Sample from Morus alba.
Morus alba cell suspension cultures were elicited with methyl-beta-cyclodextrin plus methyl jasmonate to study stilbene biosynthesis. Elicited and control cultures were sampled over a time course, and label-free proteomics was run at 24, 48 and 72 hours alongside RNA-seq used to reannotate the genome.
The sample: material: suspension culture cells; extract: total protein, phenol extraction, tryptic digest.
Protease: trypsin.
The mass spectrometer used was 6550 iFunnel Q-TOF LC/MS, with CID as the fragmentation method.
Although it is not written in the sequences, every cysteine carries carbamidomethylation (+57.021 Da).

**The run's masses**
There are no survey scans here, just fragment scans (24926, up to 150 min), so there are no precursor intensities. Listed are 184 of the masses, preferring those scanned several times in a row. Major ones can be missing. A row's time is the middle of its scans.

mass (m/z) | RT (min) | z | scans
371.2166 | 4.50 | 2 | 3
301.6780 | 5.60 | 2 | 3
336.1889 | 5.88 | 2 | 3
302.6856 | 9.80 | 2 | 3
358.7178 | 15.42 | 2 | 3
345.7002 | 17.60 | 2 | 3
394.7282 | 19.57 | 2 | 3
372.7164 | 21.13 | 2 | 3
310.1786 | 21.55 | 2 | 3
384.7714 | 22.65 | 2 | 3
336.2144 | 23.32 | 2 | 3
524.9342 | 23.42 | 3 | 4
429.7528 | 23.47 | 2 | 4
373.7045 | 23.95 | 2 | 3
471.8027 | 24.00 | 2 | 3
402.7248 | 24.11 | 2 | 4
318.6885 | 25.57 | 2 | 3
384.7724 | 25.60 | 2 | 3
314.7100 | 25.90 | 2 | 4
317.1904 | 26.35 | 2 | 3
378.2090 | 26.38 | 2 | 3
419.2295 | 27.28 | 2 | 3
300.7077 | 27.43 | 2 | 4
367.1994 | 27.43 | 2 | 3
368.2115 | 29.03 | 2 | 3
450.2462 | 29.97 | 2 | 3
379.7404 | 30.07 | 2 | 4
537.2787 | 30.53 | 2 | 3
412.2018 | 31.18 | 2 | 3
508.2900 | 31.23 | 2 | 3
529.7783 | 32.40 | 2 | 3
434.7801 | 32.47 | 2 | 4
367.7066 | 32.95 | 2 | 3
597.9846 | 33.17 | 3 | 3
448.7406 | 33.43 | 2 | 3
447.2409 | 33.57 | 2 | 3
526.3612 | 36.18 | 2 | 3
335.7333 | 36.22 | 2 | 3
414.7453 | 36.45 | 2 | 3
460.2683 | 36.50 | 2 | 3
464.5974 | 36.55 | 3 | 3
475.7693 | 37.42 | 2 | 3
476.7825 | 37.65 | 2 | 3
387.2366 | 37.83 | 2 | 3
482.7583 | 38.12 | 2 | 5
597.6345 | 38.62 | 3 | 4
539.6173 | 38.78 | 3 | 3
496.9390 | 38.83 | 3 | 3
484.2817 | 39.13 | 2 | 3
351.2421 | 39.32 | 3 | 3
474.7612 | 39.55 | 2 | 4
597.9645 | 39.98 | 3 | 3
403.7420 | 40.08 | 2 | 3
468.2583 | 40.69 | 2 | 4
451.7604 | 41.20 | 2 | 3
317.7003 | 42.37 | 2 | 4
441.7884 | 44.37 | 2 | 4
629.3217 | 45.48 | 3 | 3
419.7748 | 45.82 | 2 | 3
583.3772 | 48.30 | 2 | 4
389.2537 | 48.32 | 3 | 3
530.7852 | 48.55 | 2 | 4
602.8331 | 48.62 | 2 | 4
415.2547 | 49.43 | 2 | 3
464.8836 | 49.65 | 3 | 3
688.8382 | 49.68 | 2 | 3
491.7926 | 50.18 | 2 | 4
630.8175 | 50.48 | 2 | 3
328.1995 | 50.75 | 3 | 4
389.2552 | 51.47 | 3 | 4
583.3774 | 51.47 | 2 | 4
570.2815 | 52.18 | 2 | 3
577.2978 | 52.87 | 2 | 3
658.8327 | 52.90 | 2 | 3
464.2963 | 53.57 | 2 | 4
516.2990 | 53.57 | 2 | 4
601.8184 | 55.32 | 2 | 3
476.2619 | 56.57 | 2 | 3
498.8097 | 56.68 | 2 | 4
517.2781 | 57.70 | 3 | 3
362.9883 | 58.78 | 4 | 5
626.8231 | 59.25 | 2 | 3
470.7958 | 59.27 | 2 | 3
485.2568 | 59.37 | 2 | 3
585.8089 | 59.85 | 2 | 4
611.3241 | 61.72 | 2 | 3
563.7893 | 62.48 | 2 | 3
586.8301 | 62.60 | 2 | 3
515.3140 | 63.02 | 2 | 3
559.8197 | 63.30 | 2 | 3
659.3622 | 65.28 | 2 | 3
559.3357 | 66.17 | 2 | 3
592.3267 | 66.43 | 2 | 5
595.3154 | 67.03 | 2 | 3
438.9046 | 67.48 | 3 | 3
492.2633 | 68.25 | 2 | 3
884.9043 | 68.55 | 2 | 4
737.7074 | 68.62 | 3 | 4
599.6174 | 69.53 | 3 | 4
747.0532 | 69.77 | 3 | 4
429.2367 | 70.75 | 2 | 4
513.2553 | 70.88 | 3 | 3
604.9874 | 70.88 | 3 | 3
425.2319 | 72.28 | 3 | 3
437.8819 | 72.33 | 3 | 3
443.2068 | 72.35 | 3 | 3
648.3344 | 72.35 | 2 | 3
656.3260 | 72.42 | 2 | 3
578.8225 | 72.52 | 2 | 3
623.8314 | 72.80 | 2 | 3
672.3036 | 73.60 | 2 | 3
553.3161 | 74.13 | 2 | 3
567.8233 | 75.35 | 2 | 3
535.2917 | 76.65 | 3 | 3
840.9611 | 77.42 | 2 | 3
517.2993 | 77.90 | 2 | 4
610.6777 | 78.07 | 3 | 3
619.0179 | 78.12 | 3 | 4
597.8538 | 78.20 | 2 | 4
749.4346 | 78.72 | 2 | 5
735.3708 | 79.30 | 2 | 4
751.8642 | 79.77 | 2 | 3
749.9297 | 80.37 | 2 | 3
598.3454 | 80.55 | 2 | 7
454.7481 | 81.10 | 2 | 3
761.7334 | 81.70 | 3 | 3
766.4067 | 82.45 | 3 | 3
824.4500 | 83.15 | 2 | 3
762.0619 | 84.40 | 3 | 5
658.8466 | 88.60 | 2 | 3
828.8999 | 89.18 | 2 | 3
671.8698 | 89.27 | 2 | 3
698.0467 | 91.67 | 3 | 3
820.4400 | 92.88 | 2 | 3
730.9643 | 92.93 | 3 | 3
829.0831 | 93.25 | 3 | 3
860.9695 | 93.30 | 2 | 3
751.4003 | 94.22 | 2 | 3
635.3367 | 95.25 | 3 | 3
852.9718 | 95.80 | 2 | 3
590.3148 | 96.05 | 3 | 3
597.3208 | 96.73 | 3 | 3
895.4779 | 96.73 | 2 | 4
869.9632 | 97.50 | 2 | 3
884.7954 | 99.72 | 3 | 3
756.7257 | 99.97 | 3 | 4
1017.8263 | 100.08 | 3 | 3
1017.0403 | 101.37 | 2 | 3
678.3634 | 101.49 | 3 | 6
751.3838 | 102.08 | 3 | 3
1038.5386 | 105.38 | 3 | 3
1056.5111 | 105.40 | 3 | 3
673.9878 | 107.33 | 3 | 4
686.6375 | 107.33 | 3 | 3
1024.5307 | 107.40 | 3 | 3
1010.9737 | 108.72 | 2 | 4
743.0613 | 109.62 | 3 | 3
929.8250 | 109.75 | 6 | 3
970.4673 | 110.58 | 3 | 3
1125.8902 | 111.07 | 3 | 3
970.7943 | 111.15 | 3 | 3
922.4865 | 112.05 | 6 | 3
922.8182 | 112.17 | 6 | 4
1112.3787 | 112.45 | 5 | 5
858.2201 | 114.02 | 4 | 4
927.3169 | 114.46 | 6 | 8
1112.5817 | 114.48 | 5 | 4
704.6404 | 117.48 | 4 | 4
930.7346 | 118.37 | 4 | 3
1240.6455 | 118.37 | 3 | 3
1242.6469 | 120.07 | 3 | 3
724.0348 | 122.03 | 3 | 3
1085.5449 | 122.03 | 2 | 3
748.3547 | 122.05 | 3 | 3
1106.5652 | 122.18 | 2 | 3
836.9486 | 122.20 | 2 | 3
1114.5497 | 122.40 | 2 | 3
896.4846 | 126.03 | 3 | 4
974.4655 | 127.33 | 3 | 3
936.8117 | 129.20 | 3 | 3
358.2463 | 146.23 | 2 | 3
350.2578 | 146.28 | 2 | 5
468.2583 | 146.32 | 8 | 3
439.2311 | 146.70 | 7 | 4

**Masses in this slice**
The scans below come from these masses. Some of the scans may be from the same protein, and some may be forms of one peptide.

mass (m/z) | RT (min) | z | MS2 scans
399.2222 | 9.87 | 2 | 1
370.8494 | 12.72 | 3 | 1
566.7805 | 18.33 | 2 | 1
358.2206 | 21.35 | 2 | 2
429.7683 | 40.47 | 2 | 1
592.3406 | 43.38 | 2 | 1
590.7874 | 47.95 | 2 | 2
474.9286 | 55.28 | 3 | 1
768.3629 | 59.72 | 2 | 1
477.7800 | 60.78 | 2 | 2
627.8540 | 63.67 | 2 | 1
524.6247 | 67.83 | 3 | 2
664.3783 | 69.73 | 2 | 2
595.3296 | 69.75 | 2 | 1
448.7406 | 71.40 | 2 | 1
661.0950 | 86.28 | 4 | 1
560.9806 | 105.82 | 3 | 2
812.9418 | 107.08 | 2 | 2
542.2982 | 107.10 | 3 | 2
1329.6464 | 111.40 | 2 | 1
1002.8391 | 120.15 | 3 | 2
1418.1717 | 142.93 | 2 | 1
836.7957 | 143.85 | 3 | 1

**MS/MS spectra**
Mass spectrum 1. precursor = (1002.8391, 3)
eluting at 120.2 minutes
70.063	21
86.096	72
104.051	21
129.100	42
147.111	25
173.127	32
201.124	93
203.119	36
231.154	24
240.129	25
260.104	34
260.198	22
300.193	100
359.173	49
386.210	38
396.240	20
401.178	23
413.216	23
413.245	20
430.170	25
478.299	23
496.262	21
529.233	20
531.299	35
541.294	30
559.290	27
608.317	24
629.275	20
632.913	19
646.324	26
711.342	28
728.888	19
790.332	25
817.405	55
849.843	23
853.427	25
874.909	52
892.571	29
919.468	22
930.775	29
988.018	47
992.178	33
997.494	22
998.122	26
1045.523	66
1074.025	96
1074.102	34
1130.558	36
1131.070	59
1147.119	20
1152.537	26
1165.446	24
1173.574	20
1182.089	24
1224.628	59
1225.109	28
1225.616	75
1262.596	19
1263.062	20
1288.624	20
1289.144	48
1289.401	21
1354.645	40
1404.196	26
Labelled peaks: y1 (147.111), y2 (260.198), y4 (478.299), y14^2 (817.405), y15^2 (874.909), y17^2 (988.018), y18^2 (1045.523), y19^2 (1074.025), y20^2 (1130.558), y22^2 (1224.628), y23^2 (1288.624), b2 (201.124), b3 (300.193), b5 (559.290), b6 (646.324), b4-H2O (413.216), a2 (173.127), a5 (531.299), internal VMQ (359.173), immonium P (70.063), immonium L/I (86.096), immonium M (104.051)
Rank 1: TVVMQSTIGDLIDPAGWAEWDKDFALK [0.99]
Source protein: Pectinesterase (L484_012896, W9S4J9, Morus notabilis)

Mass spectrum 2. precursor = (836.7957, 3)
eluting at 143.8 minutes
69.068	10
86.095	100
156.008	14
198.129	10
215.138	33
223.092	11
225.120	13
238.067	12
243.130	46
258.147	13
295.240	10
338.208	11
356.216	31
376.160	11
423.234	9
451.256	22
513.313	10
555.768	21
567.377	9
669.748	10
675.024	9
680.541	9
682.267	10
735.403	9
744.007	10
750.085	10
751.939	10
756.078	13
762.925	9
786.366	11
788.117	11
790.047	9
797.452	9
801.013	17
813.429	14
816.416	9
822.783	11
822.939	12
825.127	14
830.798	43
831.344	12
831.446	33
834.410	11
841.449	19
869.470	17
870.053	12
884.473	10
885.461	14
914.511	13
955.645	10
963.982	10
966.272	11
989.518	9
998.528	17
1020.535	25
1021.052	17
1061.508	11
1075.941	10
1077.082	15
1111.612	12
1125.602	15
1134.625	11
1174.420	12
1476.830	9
Labelled peaks: y3 (423.234), y14 (1476.830), y18^2 (963.982), y19^2 (1020.535), y20^2 (1077.082), y21^3 (756.078), b2 (243.130), b3 (356.216), b2-H2O (225.120), b3-H2O (338.208), b7-H2O (816.416), a2 (215.138), parent-H2O^3 (830.798), immonium L/I (86.095)
Rank 1: ELLLLDVTPLSLGIETLGGIFTR plus a potassium ion in place of a proton (+37.956 Da), site not determined [0.40]; alternatively none of these [0.60]
Source protein: Heat shock 70 kDa protein, mitochondrial (L484_014800, W9SKK5, Morus notabilis), if the peptide is right

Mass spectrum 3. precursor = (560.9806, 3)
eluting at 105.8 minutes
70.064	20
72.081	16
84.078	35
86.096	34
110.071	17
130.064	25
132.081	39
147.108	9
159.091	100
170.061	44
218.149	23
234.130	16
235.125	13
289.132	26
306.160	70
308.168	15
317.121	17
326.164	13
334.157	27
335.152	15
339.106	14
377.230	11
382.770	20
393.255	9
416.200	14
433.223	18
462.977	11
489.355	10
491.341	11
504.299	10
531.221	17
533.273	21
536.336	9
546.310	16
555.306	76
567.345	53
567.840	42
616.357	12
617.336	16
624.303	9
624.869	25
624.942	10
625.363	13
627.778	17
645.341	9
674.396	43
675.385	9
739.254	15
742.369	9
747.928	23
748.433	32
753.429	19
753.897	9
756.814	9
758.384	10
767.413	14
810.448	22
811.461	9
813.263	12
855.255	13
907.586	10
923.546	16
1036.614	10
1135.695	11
Labelled peaks: y2 (218.149), y6 (753.429), y6^2 (377.230), y7 (810.448), y8 (923.546), y9 (1036.614), y10^2 (567.345), y11^2 (624.869), y12^2 (674.396), y13^2 (747.928), b2 (334.157), b3 (433.223), b6 (758.384), b9^2 (533.273), y11-NH3^2 (616.357), a2 (306.160), parent-NH3^3 (555.306), immonium P (70.064), immonium V (72.081), immonium L/I (86.096), immonium H (110.071), immonium W (159.091), y13^2 isotope (748.433)
Rank 1: WFVDPIIGHLVWAK [0.99]
Source protein: glucan endo-1,3-beta-D-glucosidase (V5XWU1, Morus alba)

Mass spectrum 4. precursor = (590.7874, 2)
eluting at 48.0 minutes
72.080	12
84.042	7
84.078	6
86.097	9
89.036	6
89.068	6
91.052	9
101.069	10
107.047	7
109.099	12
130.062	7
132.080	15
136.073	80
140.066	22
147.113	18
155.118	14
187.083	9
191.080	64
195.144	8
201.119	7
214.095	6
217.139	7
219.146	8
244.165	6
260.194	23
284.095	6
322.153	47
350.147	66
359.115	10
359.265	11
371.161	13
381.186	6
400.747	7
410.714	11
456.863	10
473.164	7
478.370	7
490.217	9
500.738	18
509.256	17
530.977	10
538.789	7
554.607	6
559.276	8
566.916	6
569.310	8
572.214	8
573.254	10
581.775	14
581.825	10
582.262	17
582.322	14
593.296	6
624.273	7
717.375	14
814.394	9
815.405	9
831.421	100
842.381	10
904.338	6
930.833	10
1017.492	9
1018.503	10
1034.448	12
Labelled peaks: y1 (147.113), y2 (260.194), y3 (359.265), y6 (717.375), y7 (831.421), y8 (1017.492), y8^2 (509.256), b2 (350.147), b8 (1034.448), y7-NH3 (814.394), y8-NH3^2 (500.738), b7-NH3 (904.338), a2 (322.153), parent-H2O^2 (581.775), parent-NH3^2 (582.262), internal NDQD (473.164), immonium V (72.080), immonium L/I (86.097), immonium Y (136.073), y8 isotope (1018.503)
Rank 1: YWNDQDVLK [0.99]
Source protein: Ankyrin repeat domain-containing protein 2 (L484_013768, W9QLS3, Morus notabilis)

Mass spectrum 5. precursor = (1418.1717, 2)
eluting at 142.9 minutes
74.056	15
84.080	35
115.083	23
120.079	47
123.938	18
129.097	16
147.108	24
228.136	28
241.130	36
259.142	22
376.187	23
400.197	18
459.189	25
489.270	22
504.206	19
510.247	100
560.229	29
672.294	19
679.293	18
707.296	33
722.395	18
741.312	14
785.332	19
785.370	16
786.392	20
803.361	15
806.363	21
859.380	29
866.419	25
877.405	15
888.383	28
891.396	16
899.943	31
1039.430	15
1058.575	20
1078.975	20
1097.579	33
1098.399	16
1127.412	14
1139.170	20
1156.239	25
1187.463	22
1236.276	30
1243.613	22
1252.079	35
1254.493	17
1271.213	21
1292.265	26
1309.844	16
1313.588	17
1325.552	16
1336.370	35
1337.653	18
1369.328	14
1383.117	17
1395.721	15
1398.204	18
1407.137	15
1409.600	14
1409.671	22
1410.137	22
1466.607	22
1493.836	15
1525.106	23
Labelled peaks: y4 (510.247), y6 (722.395), y9 (1097.579), y12 (1395.721), b5 (459.189), b6 (560.229), b7 (707.296), b9 (877.405), b13 (1325.552), b8-NH3 (803.361), b9-H2O (859.380), a3 (259.142), parent-NH3^2 (1409.671), internal LDF (376.187), internal LLDF (489.270), immonium K-NH3 (84.080), immonium F (120.079)
Rank 1: ATNGDTFLGGEDFDNALLDFLVSEFK [0.90]
Source protein: Heat shock 70 kDa protein, mitochondrial (L484_014800, W9SKK5, Morus notabilis)

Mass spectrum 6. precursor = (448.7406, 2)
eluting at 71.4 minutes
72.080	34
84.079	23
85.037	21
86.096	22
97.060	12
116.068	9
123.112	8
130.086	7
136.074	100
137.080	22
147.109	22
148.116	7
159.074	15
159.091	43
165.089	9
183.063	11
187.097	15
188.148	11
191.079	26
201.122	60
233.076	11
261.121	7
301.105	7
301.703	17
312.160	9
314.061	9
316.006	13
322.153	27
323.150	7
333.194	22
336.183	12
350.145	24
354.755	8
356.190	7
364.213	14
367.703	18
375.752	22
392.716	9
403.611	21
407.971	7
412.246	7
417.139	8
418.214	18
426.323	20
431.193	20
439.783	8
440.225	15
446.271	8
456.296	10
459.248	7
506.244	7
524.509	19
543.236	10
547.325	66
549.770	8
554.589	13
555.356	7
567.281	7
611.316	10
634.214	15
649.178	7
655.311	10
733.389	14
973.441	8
Labelled peaks: y4 (446.271), y5 (547.325), y6 (733.389), b2 (350.145), a2 (322.153), parent-NH3^2 (440.225), immonium L/I (86.096), immonium Y (136.074), immonium W (159.091)
Rank 1: YWTSALR [0.75]; alternatively none of these [0.25]
Source protein: Uncharacterized protein (L484_012333, W9RVA8, Morus notabilis), if the peptide is right

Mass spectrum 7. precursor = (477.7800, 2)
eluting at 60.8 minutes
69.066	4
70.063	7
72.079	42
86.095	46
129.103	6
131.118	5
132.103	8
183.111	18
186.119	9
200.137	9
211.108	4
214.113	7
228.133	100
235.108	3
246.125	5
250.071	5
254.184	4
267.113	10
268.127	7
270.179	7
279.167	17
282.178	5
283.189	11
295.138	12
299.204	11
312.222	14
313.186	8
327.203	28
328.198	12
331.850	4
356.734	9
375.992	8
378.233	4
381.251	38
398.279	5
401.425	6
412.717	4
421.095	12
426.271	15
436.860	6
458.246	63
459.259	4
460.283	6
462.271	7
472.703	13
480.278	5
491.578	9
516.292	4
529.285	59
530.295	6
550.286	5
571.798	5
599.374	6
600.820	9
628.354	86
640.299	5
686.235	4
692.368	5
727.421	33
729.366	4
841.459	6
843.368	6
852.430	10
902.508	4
Labelled peaks: y3 (458.246), y4 (529.285), y5 (628.354), y6 (727.421), y7 (841.459), b2 (228.133), b3 (327.203), b4 (426.271), y7-NH3^2 (412.717), b2-NH3 (211.108), b5-NH3 (480.278), a2 (200.137), a3 (299.204), internal VVA (270.179), internal NVV (313.186), immonium P (70.063), immonium V (72.079), immonium L/I (86.095)
Rank 1: LNVVAPWR [0.99]
Source protein: argininosuccinate synthase (L484_002180, W9S1K2, Morus notabilis)

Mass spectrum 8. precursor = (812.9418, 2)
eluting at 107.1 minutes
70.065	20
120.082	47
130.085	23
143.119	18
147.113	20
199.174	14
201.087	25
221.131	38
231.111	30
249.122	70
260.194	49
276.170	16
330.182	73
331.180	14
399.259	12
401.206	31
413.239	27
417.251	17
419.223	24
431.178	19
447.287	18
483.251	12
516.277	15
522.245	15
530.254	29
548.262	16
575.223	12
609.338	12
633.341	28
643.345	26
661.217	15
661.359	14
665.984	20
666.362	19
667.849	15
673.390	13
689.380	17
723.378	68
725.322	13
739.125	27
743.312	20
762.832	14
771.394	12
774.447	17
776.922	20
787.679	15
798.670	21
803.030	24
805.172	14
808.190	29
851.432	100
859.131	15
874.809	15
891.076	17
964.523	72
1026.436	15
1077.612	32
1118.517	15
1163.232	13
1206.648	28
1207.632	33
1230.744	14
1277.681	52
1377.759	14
Labelled peaks: y1 (147.113), y2 (260.194), y4 (609.338), y5 (666.362), y6 (723.378), y7 (851.432), y8 (964.523), y9 (1077.612), y10 (1206.648), y11 (1277.681), b2 (249.122), b4 (419.223), b5 (548.262), b6 (661.359), b7 (774.447), y1-NH3 (130.085), b2-H2O (231.111), b3-H2O (330.182), b5-H2O (530.254), b6-H2O (643.345), a2 (221.131), internal AE (201.087), internal VAEL (413.239), immonium F (120.082)
Rank 1: FTVAELIQGGYWLK [0.99]
Source protein: Pectinesterase (L484_012896, W9S4J9, Morus notabilis)

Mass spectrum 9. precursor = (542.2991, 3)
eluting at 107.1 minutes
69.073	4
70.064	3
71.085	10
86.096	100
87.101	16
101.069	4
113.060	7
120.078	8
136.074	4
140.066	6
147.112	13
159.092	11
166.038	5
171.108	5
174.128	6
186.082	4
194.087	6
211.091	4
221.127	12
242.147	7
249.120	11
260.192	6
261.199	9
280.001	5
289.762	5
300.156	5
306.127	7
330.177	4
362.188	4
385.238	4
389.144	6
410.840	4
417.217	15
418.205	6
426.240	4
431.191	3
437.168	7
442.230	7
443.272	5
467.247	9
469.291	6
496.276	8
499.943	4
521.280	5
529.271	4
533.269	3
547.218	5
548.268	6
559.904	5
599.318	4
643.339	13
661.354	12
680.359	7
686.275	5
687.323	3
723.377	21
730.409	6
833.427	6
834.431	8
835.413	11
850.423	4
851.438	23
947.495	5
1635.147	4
Same neutral mass as scan 8, at another charge and at about the same time. Shared peaks include scan 8's b2, b5, b6, y1, y2, y6 and y7.
Labelled peaks: y1 (147.112), y2 (260.192), y6 (723.377), y6^2 (362.188), y7 (851.438), b2 (249.120), b5 (548.268), b6 (661.354), y7-NH3 (834.431), y8-NH3 (947.495), y12-NH3^2 (680.359), y13-H2O^2 (730.409), b3-H2O (330.177), b6-H2O (643.339), a2 (221.127), internal IQ (242.147), internal VAE (300.156), immonium L/I (86.096), immonium Q (101.069), immonium F (120.078), immonium Y (136.074), immonium W (159.092), immonium L/I isotope (87.101)
Rank 1: FTVAELIQGGYWLK [0.99]
Source protein: Pectinesterase (L484_012896, W9S4J9, Morus notabilis)

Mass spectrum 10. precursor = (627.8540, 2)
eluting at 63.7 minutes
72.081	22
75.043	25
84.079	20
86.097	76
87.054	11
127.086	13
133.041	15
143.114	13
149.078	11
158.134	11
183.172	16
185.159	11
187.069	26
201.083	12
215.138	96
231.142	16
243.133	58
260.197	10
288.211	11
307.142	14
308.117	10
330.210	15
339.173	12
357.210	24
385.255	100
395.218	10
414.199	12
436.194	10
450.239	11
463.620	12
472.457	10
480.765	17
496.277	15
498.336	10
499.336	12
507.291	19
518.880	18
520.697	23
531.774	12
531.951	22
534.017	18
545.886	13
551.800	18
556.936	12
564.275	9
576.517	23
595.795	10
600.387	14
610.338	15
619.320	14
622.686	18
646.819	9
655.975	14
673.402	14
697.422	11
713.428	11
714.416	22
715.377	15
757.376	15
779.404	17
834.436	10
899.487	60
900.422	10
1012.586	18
Labelled peaks: y3 (385.255), y4 (498.336), y6 (713.428), y8 (899.487), y9 (1012.586), b2 (243.133), b7 (757.376), a2 (215.138), internal LGEN (414.199), immonium L/I (86.097), immonium N (87.054)
Rank 1: EILGENTIPLR [0.95]
Source protein: Putative ADP-ribosylation factor GTPase-activating protein AGD14 (L484_020842, W9QP13, Morus notabilis)

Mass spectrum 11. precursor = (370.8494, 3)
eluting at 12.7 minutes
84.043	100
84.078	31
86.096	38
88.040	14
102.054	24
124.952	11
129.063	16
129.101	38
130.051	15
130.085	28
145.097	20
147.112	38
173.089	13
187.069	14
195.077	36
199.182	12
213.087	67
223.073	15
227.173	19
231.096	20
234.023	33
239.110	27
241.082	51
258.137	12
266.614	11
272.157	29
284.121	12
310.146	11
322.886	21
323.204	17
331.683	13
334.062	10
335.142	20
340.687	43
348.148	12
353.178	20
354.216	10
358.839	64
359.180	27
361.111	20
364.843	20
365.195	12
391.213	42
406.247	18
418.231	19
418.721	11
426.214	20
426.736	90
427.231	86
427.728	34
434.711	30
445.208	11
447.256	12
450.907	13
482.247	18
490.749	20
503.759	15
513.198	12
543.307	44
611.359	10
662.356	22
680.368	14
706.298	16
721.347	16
Labelled peaks: y1 (147.112), y5 (543.307), y5^2 (272.157), y6 (680.368), y6^2 (340.687), y7^2 (391.213), y8^2 (426.736), y1-H2O (129.101), y1-NH3 (130.085), y6-H2O (662.356), y6-H2O^2 (331.683), y9-H2O^2 (482.247), b2-H2O (241.082), a1 (102.054), a2 (231.096), parent-H2O^3 (364.843), internal PDA (284.121), internal ATH (310.146), immonium E-H2O (84.043), immonium L/I (86.096), immonium D (88.040)
Rank 1: EEATHPDALK [0.90]
Source protein: Aquaporin TIP1-1 (L484_022578, W9RIV2, Morus notabilis)

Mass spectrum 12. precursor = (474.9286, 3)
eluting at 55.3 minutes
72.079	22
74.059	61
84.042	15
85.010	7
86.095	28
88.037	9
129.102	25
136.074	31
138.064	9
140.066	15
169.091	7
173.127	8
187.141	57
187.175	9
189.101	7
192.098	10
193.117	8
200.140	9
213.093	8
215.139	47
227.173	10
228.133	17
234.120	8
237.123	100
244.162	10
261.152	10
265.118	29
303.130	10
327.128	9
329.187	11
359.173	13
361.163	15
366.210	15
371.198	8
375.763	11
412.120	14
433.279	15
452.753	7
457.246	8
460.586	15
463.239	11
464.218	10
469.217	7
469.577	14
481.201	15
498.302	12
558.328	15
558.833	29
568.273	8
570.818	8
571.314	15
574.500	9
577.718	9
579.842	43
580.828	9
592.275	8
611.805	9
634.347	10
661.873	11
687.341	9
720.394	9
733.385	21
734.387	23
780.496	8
Labelled peaks: no ion series assigned
Rank 1: none found

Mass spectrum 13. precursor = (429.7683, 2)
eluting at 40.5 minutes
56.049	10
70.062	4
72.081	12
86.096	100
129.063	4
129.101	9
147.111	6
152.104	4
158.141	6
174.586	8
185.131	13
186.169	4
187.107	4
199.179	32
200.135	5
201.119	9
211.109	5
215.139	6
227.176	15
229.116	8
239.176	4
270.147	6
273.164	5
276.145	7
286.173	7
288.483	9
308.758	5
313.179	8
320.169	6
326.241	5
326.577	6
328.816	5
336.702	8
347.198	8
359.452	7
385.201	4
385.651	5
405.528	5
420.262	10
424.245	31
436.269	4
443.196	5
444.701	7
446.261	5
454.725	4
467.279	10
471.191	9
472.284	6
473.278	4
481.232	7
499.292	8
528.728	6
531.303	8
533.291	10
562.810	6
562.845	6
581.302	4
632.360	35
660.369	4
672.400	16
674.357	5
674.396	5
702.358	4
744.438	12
Labelled peaks: y1 (147.111), y3 (347.198), y4 (446.261), y5 (533.291), y6 (632.360), b2 (227.176), b3 (326.241), y1-H2O (129.101), a2 (199.179), internal VSV (286.173), immonium V (72.081), immonium L/I (86.096)
Rank 1: LLVSVAEK [0.95]
Source protein: a variant or close relative of Putative carboxylesterase 12 (L484_012347, W9S910, Morus notabilis)

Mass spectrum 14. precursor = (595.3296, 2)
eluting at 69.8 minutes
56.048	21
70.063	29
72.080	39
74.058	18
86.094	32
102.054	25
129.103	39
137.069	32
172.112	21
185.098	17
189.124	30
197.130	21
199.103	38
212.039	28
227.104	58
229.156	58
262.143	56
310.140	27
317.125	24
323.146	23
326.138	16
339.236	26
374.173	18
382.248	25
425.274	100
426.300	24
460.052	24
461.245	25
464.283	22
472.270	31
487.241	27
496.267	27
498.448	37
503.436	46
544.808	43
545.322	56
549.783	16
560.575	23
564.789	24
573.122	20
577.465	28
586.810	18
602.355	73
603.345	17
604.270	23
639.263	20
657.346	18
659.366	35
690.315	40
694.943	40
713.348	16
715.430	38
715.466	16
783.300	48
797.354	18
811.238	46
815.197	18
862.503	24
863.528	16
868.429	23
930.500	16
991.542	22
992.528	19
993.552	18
Labelled peaks: y2 (262.143), y5 (545.322), y6 (602.355), y7 (715.430), y8 (862.503), y9 (991.542), y9^2 (496.267), y10^2 (544.808), y1-H2O (129.103), b3-H2O (310.140), parent-NH3^2 (586.810), internal PEF (374.173), immonium P (70.063), immonium V (72.080), immonium L/I (86.094), immonium E (102.054)
Rank 1: TPEFLGLAVDK [0.99]
Source protein: Subtilisin-like protease (L484_027403, W9R6D5, Morus notabilis)

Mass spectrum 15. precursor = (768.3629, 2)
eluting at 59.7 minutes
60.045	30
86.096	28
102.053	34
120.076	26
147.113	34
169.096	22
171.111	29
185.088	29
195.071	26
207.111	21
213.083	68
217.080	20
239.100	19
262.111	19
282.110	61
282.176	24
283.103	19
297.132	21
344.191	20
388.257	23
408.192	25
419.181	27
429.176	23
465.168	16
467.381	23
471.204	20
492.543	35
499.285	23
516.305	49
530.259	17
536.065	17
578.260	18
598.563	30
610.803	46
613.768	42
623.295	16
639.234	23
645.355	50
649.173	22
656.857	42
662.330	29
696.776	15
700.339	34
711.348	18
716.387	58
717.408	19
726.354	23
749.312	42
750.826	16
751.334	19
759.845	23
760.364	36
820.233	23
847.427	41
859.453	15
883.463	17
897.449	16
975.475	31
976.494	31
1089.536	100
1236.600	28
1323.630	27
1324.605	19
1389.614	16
Labelled peaks: y1 (147.113), y3 (388.257), y4 (516.305), y5 (645.355), y6 (716.387), y7 (847.427), y8 (975.475), y9 (1089.536), y10 (1236.600), y11 (1323.630), y11^2 (662.330), b2 (213.083), b12 (1389.614), y4-NH3 (499.285), b3-H2O (282.110), b4-H2O (429.176), parent-NH3^2 (759.845), immonium S (60.045), immonium L/I (86.096)
Rank 1: DPSFNQMAEQLQK [0.99]
Source protein: Ankyrin repeat domain-containing protein 2 (L484_013768, W9QLS3, Morus notabilis)

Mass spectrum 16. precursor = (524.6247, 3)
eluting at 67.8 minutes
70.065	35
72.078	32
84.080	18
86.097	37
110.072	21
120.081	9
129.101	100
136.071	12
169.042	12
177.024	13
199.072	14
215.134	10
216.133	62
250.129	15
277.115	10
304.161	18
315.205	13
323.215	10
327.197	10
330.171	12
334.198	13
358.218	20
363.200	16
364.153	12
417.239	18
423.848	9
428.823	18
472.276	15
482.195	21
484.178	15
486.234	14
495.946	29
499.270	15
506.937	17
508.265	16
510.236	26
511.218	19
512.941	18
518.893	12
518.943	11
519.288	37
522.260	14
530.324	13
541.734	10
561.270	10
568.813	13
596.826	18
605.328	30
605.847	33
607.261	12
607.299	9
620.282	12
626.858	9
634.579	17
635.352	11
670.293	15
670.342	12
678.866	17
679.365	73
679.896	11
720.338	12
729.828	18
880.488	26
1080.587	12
Labelled peaks: y2 (304.161), y3 (417.239), y4 (530.324), y5^2 (334.198), y7 (880.488), y9 (1080.587), y10^2 (605.328), y11^2 (678.866), b2 (216.133), b3 (363.200), y10-NH3^2 (596.826), y11-NH3^2 (670.342), b5-H2O (561.270), parent-NH3^3 (518.943), immonium V (72.078), immonium K-NH3 (84.080), immonium L/I (86.097), immonium H (110.072), immonium F (120.081)
Rank 1: SKFESLVNHLIER [0.99]
Source protein: Heat shock 70 kDa protein, mitochondrial (L484_014800, W9SKK5, Morus notabilis)

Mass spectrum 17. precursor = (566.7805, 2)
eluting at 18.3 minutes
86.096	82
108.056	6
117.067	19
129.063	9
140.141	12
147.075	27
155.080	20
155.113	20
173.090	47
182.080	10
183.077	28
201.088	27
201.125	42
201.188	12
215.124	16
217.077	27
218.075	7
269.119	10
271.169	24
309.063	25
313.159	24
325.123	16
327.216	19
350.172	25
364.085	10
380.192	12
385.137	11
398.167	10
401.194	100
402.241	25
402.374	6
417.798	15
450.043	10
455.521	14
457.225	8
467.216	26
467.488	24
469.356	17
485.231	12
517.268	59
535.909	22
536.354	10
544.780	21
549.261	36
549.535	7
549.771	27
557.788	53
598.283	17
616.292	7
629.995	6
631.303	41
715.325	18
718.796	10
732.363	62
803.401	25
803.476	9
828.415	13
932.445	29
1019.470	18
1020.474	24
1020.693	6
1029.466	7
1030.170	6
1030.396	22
Labelled peaks: y4 (402.241), y5 (517.268), y7 (732.363), y8 (803.401), y9 (932.445), y10 (1019.470), b2 (201.125), b6 (616.292), y3-H2O (327.216), y7-NH3 (715.325), b6-H2O (598.283), parent-H2O^2 (557.788), immonium L/I (86.096)
Rank 1: ISEATNN(deam)GGLR [0.98]
Source protein: argininosuccinate synthase (L484_002180, W9S1K2, Morus notabilis)

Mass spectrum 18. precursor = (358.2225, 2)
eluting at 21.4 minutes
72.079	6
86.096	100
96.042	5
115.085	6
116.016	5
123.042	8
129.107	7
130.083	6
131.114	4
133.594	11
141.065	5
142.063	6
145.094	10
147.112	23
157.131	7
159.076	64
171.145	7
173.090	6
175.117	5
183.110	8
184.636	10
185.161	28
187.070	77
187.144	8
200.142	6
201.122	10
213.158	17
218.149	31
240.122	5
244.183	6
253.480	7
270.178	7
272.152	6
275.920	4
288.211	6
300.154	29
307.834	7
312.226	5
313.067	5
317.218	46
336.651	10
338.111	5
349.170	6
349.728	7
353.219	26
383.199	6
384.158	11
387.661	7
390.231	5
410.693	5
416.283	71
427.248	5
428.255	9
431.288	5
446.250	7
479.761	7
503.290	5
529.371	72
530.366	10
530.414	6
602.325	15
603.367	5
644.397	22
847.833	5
Labelled peaks: y1 (147.112), y2 (218.149), y3 (317.218), y4 (416.283), y5 (529.371), y6 (644.397), b2 (187.070), b3 (300.154), y2-NH3 (201.122), a2 (159.076), internal IV (213.158), internal VVA (270.178), internal IVV (312.226), immonium V (72.079), immonium L/I (86.096)
Rank 1: ADIVVAK [0.99]
Source protein: a variant or close relative of Pectinesterase (L484_012896, W9S4J9, Morus notabilis)

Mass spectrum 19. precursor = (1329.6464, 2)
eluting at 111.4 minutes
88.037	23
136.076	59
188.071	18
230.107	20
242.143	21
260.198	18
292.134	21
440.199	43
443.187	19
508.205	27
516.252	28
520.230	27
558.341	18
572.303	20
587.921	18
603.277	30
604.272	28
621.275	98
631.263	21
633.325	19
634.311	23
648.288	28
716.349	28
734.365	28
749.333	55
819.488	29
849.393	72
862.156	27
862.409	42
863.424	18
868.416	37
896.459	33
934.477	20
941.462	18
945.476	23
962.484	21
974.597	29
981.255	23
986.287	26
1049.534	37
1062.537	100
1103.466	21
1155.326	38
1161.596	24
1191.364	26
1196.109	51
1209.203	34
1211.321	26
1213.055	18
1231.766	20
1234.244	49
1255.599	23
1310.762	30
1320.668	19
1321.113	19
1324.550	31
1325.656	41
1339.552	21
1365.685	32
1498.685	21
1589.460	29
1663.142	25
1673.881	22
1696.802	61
Labelled peaks: y6 (648.288), y7 (749.333), y8 (862.409), y10 (1062.537), y11 (1161.596), y13 (1365.685), y16 (1696.802), b4 (508.205), b5 (621.275), b6 (734.365), b7 (849.393), b8 (962.484), b9 (1049.534), y6-NH3 (631.263), y17-H2O^2 (896.459), b5-H2O (603.277), b5-NH3 (604.272), b6-H2O (716.349), a8 (934.477), parent-NH3^2 (1321.113), immonium Y (136.076)
Rank 1: TDYQLIDISEDGFVSLLTDNGNTK [0.90]
Source protein: Eukaryotic translation initiation factor 5A (L484_013212, W9S3D3, Morus notabilis)

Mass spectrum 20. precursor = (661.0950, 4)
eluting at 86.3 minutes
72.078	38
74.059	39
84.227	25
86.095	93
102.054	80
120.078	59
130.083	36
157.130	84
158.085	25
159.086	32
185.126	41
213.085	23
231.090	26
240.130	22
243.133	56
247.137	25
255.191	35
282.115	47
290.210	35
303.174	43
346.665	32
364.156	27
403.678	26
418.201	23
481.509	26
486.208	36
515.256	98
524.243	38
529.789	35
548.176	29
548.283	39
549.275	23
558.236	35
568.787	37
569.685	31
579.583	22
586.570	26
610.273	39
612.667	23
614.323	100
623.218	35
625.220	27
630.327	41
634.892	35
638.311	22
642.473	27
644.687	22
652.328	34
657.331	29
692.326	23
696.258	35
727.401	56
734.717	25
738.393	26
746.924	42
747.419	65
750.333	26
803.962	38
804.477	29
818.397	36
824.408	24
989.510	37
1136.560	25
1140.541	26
Labelled peaks: y6 (692.326), y6^2 (346.665), b13^2 (746.924), b16^3 (612.667), b6-H2O (652.328), b13-NH3^2 (738.393), immonium T (74.059), immonium L/I (86.095), immonium E (102.054), b13^2 isotope (747.419)
Rank 1: IKEDPSLKPILEEIETGGPAAM(ox)MR [0.35]; alternatively IKEDPSLKPILEEIETGGPAAMM(ox)R [0.25]; alternatively none of these [0.40]
Positional isomers that this scan does not fully resolve.
Source protein: Ankyrin repeat domain-containing protein 2 (L484_013768, W9QLS3, Morus notabilis), if the peptide is right

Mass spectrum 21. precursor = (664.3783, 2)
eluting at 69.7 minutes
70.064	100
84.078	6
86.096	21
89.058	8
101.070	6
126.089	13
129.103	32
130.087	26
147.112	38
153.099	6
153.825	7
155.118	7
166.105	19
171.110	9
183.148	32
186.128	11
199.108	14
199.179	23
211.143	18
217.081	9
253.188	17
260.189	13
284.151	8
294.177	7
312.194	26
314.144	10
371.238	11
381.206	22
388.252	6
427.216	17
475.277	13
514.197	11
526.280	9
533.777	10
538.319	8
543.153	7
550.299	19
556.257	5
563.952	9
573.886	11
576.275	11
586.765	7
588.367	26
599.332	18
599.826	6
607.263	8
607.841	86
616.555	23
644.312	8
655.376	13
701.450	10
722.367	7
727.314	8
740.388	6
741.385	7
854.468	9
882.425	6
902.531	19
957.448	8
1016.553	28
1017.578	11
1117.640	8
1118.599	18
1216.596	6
Labelled peaks: y1 (147.112), y3 (388.252), y4 (475.277), y5 (588.367), y6 (701.450), y9 (1016.553), y11^2 (607.841), b2 (211.143), b3 (312.194), b4 (427.216), b5 (556.257), b7 (740.388), y1-H2O (129.103), y1-NH3 (130.087), y10-H2O^2 (550.299), b3-H2O (294.177), b7-H2O (722.367), a2 (183.148), parent-H2O^2 (655.376), internal PT-CO (171.110), internal PT (199.108), internal TD (217.081), immonium P (70.064), immonium L/I (86.096), immonium Q (101.070)
Rank 1: LPTDEALLSQIK [0.99]
Source protein: Eukaryotic translation initiation factor 5A (L484_013212, W9S3D3, Morus notabilis)

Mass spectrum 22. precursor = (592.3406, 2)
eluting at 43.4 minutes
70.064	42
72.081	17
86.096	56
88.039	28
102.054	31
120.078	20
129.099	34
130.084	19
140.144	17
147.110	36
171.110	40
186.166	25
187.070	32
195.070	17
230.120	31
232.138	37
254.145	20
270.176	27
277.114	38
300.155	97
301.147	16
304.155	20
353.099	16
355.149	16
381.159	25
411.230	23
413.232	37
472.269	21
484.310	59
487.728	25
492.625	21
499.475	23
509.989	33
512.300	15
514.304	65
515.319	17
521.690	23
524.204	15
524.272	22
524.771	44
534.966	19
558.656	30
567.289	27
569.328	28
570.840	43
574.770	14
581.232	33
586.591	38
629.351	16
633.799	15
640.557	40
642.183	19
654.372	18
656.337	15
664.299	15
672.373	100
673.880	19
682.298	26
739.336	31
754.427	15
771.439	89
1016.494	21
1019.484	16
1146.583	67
Labelled peaks: y4 (514.304), y6 (672.373), y7 (771.439), b2 (187.070), b3 (300.155), b4 (413.232), b5 (512.300), b6 (569.328), y6-H2O (654.372), y7-NH3 (754.427), a5 (484.310), internal LVG (270.176), immonium P (70.064), immonium V (72.081), immonium L/I (86.096), immonium E (102.054)
Rank 1: GELLVGTPAK(carb)R [0.90]
Source protein: Heat shock 70 kDa protein, mitochondrial (L484_014800, W9SKK5, Morus notabilis)

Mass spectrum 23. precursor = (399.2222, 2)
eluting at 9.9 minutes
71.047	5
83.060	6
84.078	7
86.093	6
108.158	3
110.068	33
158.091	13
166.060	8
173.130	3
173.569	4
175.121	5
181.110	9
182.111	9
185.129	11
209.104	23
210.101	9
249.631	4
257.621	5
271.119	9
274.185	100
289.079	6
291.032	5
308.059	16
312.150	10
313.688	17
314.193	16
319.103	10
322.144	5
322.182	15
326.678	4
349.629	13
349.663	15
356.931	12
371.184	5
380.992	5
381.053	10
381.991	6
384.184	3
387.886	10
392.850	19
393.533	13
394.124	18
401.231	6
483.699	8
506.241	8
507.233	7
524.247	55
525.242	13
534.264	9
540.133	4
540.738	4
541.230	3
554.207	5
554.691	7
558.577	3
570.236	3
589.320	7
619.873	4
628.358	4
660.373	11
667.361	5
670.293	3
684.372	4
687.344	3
Labelled peaks: y1 (175.121), y2 (274.185), y5 (589.320), y6 (660.373), b2 (209.104), b3 (322.182), b5 (524.247), y1-NH3 (158.091), b5-H2O (506.241), a2 (181.110), internal AL (185.129), immonium H (110.068)
Rank 1: HALSDVR [0.90]
Source protein: FAS-associated factor 2-B (L484_010569, W9SB84, Morus notabilis)

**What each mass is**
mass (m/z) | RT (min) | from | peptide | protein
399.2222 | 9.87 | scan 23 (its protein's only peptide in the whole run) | HALSDVR | FAS-associated factor 2-B (W9SB84) (rests on one peptide)
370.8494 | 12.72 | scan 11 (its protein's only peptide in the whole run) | EEATHPDALK | Aquaporin TIP1-1 (W9RIV2) (rests on one peptide)
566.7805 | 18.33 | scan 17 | ISEATNN(deam)GGLR | argininosuccinate synthase (W9S1K2)
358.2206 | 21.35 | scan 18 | ADIVVAK | a variant or close relative of Pectinesterase (W9S4J9)
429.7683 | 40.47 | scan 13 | LLVSVAEK | a variant or close relative of Putative carboxylesterase 12 (W9S910)
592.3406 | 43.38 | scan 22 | GELLVGTPAK(carb)R | Heat shock 70 kDa protein, mitochondrial (W9SKK5)
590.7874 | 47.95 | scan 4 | YWNDQDVLK | Ankyrin repeat domain-containing protein 2 (W9QLS3)
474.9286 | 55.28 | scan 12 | unlabelled | -
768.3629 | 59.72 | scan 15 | DPSFNQMAEQLQK | Ankyrin repeat domain-containing protein 2 (W9QLS3)
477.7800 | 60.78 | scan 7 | LNVVAPWR | argininosuccinate synthase (W9S1K2)
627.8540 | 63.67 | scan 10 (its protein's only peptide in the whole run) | EILGENTIPLR | Putative ADP-ribosylation factor GTPase-activating protein AGD14 (W9QP13) (rests on one peptide)
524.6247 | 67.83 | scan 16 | SKFESLVNHLIER | Heat shock 70 kDa protein, mitochondrial (W9SKK5)
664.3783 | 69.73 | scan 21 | LPTDEALLSQIK | Eukaryotic translation initiation factor 5A (W9S3D3)
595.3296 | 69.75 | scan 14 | TPEFLGLAVDK | Subtilisin-like protease (W9R6D5)
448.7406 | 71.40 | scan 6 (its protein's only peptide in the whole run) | YWTSALR (uncertain) | Uncharacterized protein (W9RVA8), if the peptide is right (rests on one peptide)
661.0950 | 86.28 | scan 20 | IKEDPSLKPILEEIETGGPAAM(ox)MR (only a guess) | Ankyrin repeat domain-containing protein 2 (W9QLS3), if the peptide is right
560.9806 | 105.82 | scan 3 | WFVDPIIGHLVWAK | glucan endo-1,3-beta-D-glucosidase (V5XWU1)
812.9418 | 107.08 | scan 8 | FTVAELIQGGYWLK | Pectinesterase (W9S4J9)
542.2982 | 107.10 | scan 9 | FTVAELIQGGYWLK | Pectinesterase (W9S4J9)
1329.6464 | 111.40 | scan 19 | TDYQLIDISEDGFVSLLTDNGNTK | Eukaryotic translation initiation factor 5A (W9S3D3)
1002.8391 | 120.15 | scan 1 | TVVMQSTIGDLIDPAGWAEWDKDFALK | Pectinesterase (W9S4J9)
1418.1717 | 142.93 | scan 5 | ATNGDTFLGGEDFDNALLDFLVSEFK | Heat shock 70 kDa protein, mitochondrial (W9SKK5)
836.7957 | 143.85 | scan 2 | ELLLLDVTPLSLGIETLGGIFTR and a potassium ion in place of a proton (+37.956 Da), position not fixed by the fragments (only a guess) | Heat shock 70 kDa protein, mitochondrial (W9SKK5), if the peptide is right

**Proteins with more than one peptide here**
- Scans 1, 8, 9 and 18: 3 peptides of Pectinesterase (L484_012896, W9S4J9, Morus notabilis) or of its close relatives.
- Scans 4 and 15: 2 peptides of Ankyrin repeat domain-containing protein 2 (L484_013768, W9QLS3, Morus notabilis). These scans cover residues 157-169 and 265-273 of its 430 residues. Scan 20 may belong here too.
- Scans 5, 16 and 22: 3 peptides of Heat shock 70 kDa protein, mitochondrial (L484_014800, W9SKK5, Morus notabilis). These scans cover residues 97-107, 258-283 and 341-353 of its 669 residues. Scan 2 may belong here too.
- Scans 7 and 17: 2 peptides of argininosuccinate synthase (L484_002180, W9S1K2, Morus notabilis). These scans cover residues 150-157 and 514-524 of its 925 residues.
- Scans 19 and 21: 2 peptides of Eukaryotic translation initiation factor 5A (L484_013212, W9S3D3, Morus notabilis). These scans cover residues 89-112 and 117-128 of its 160 residues.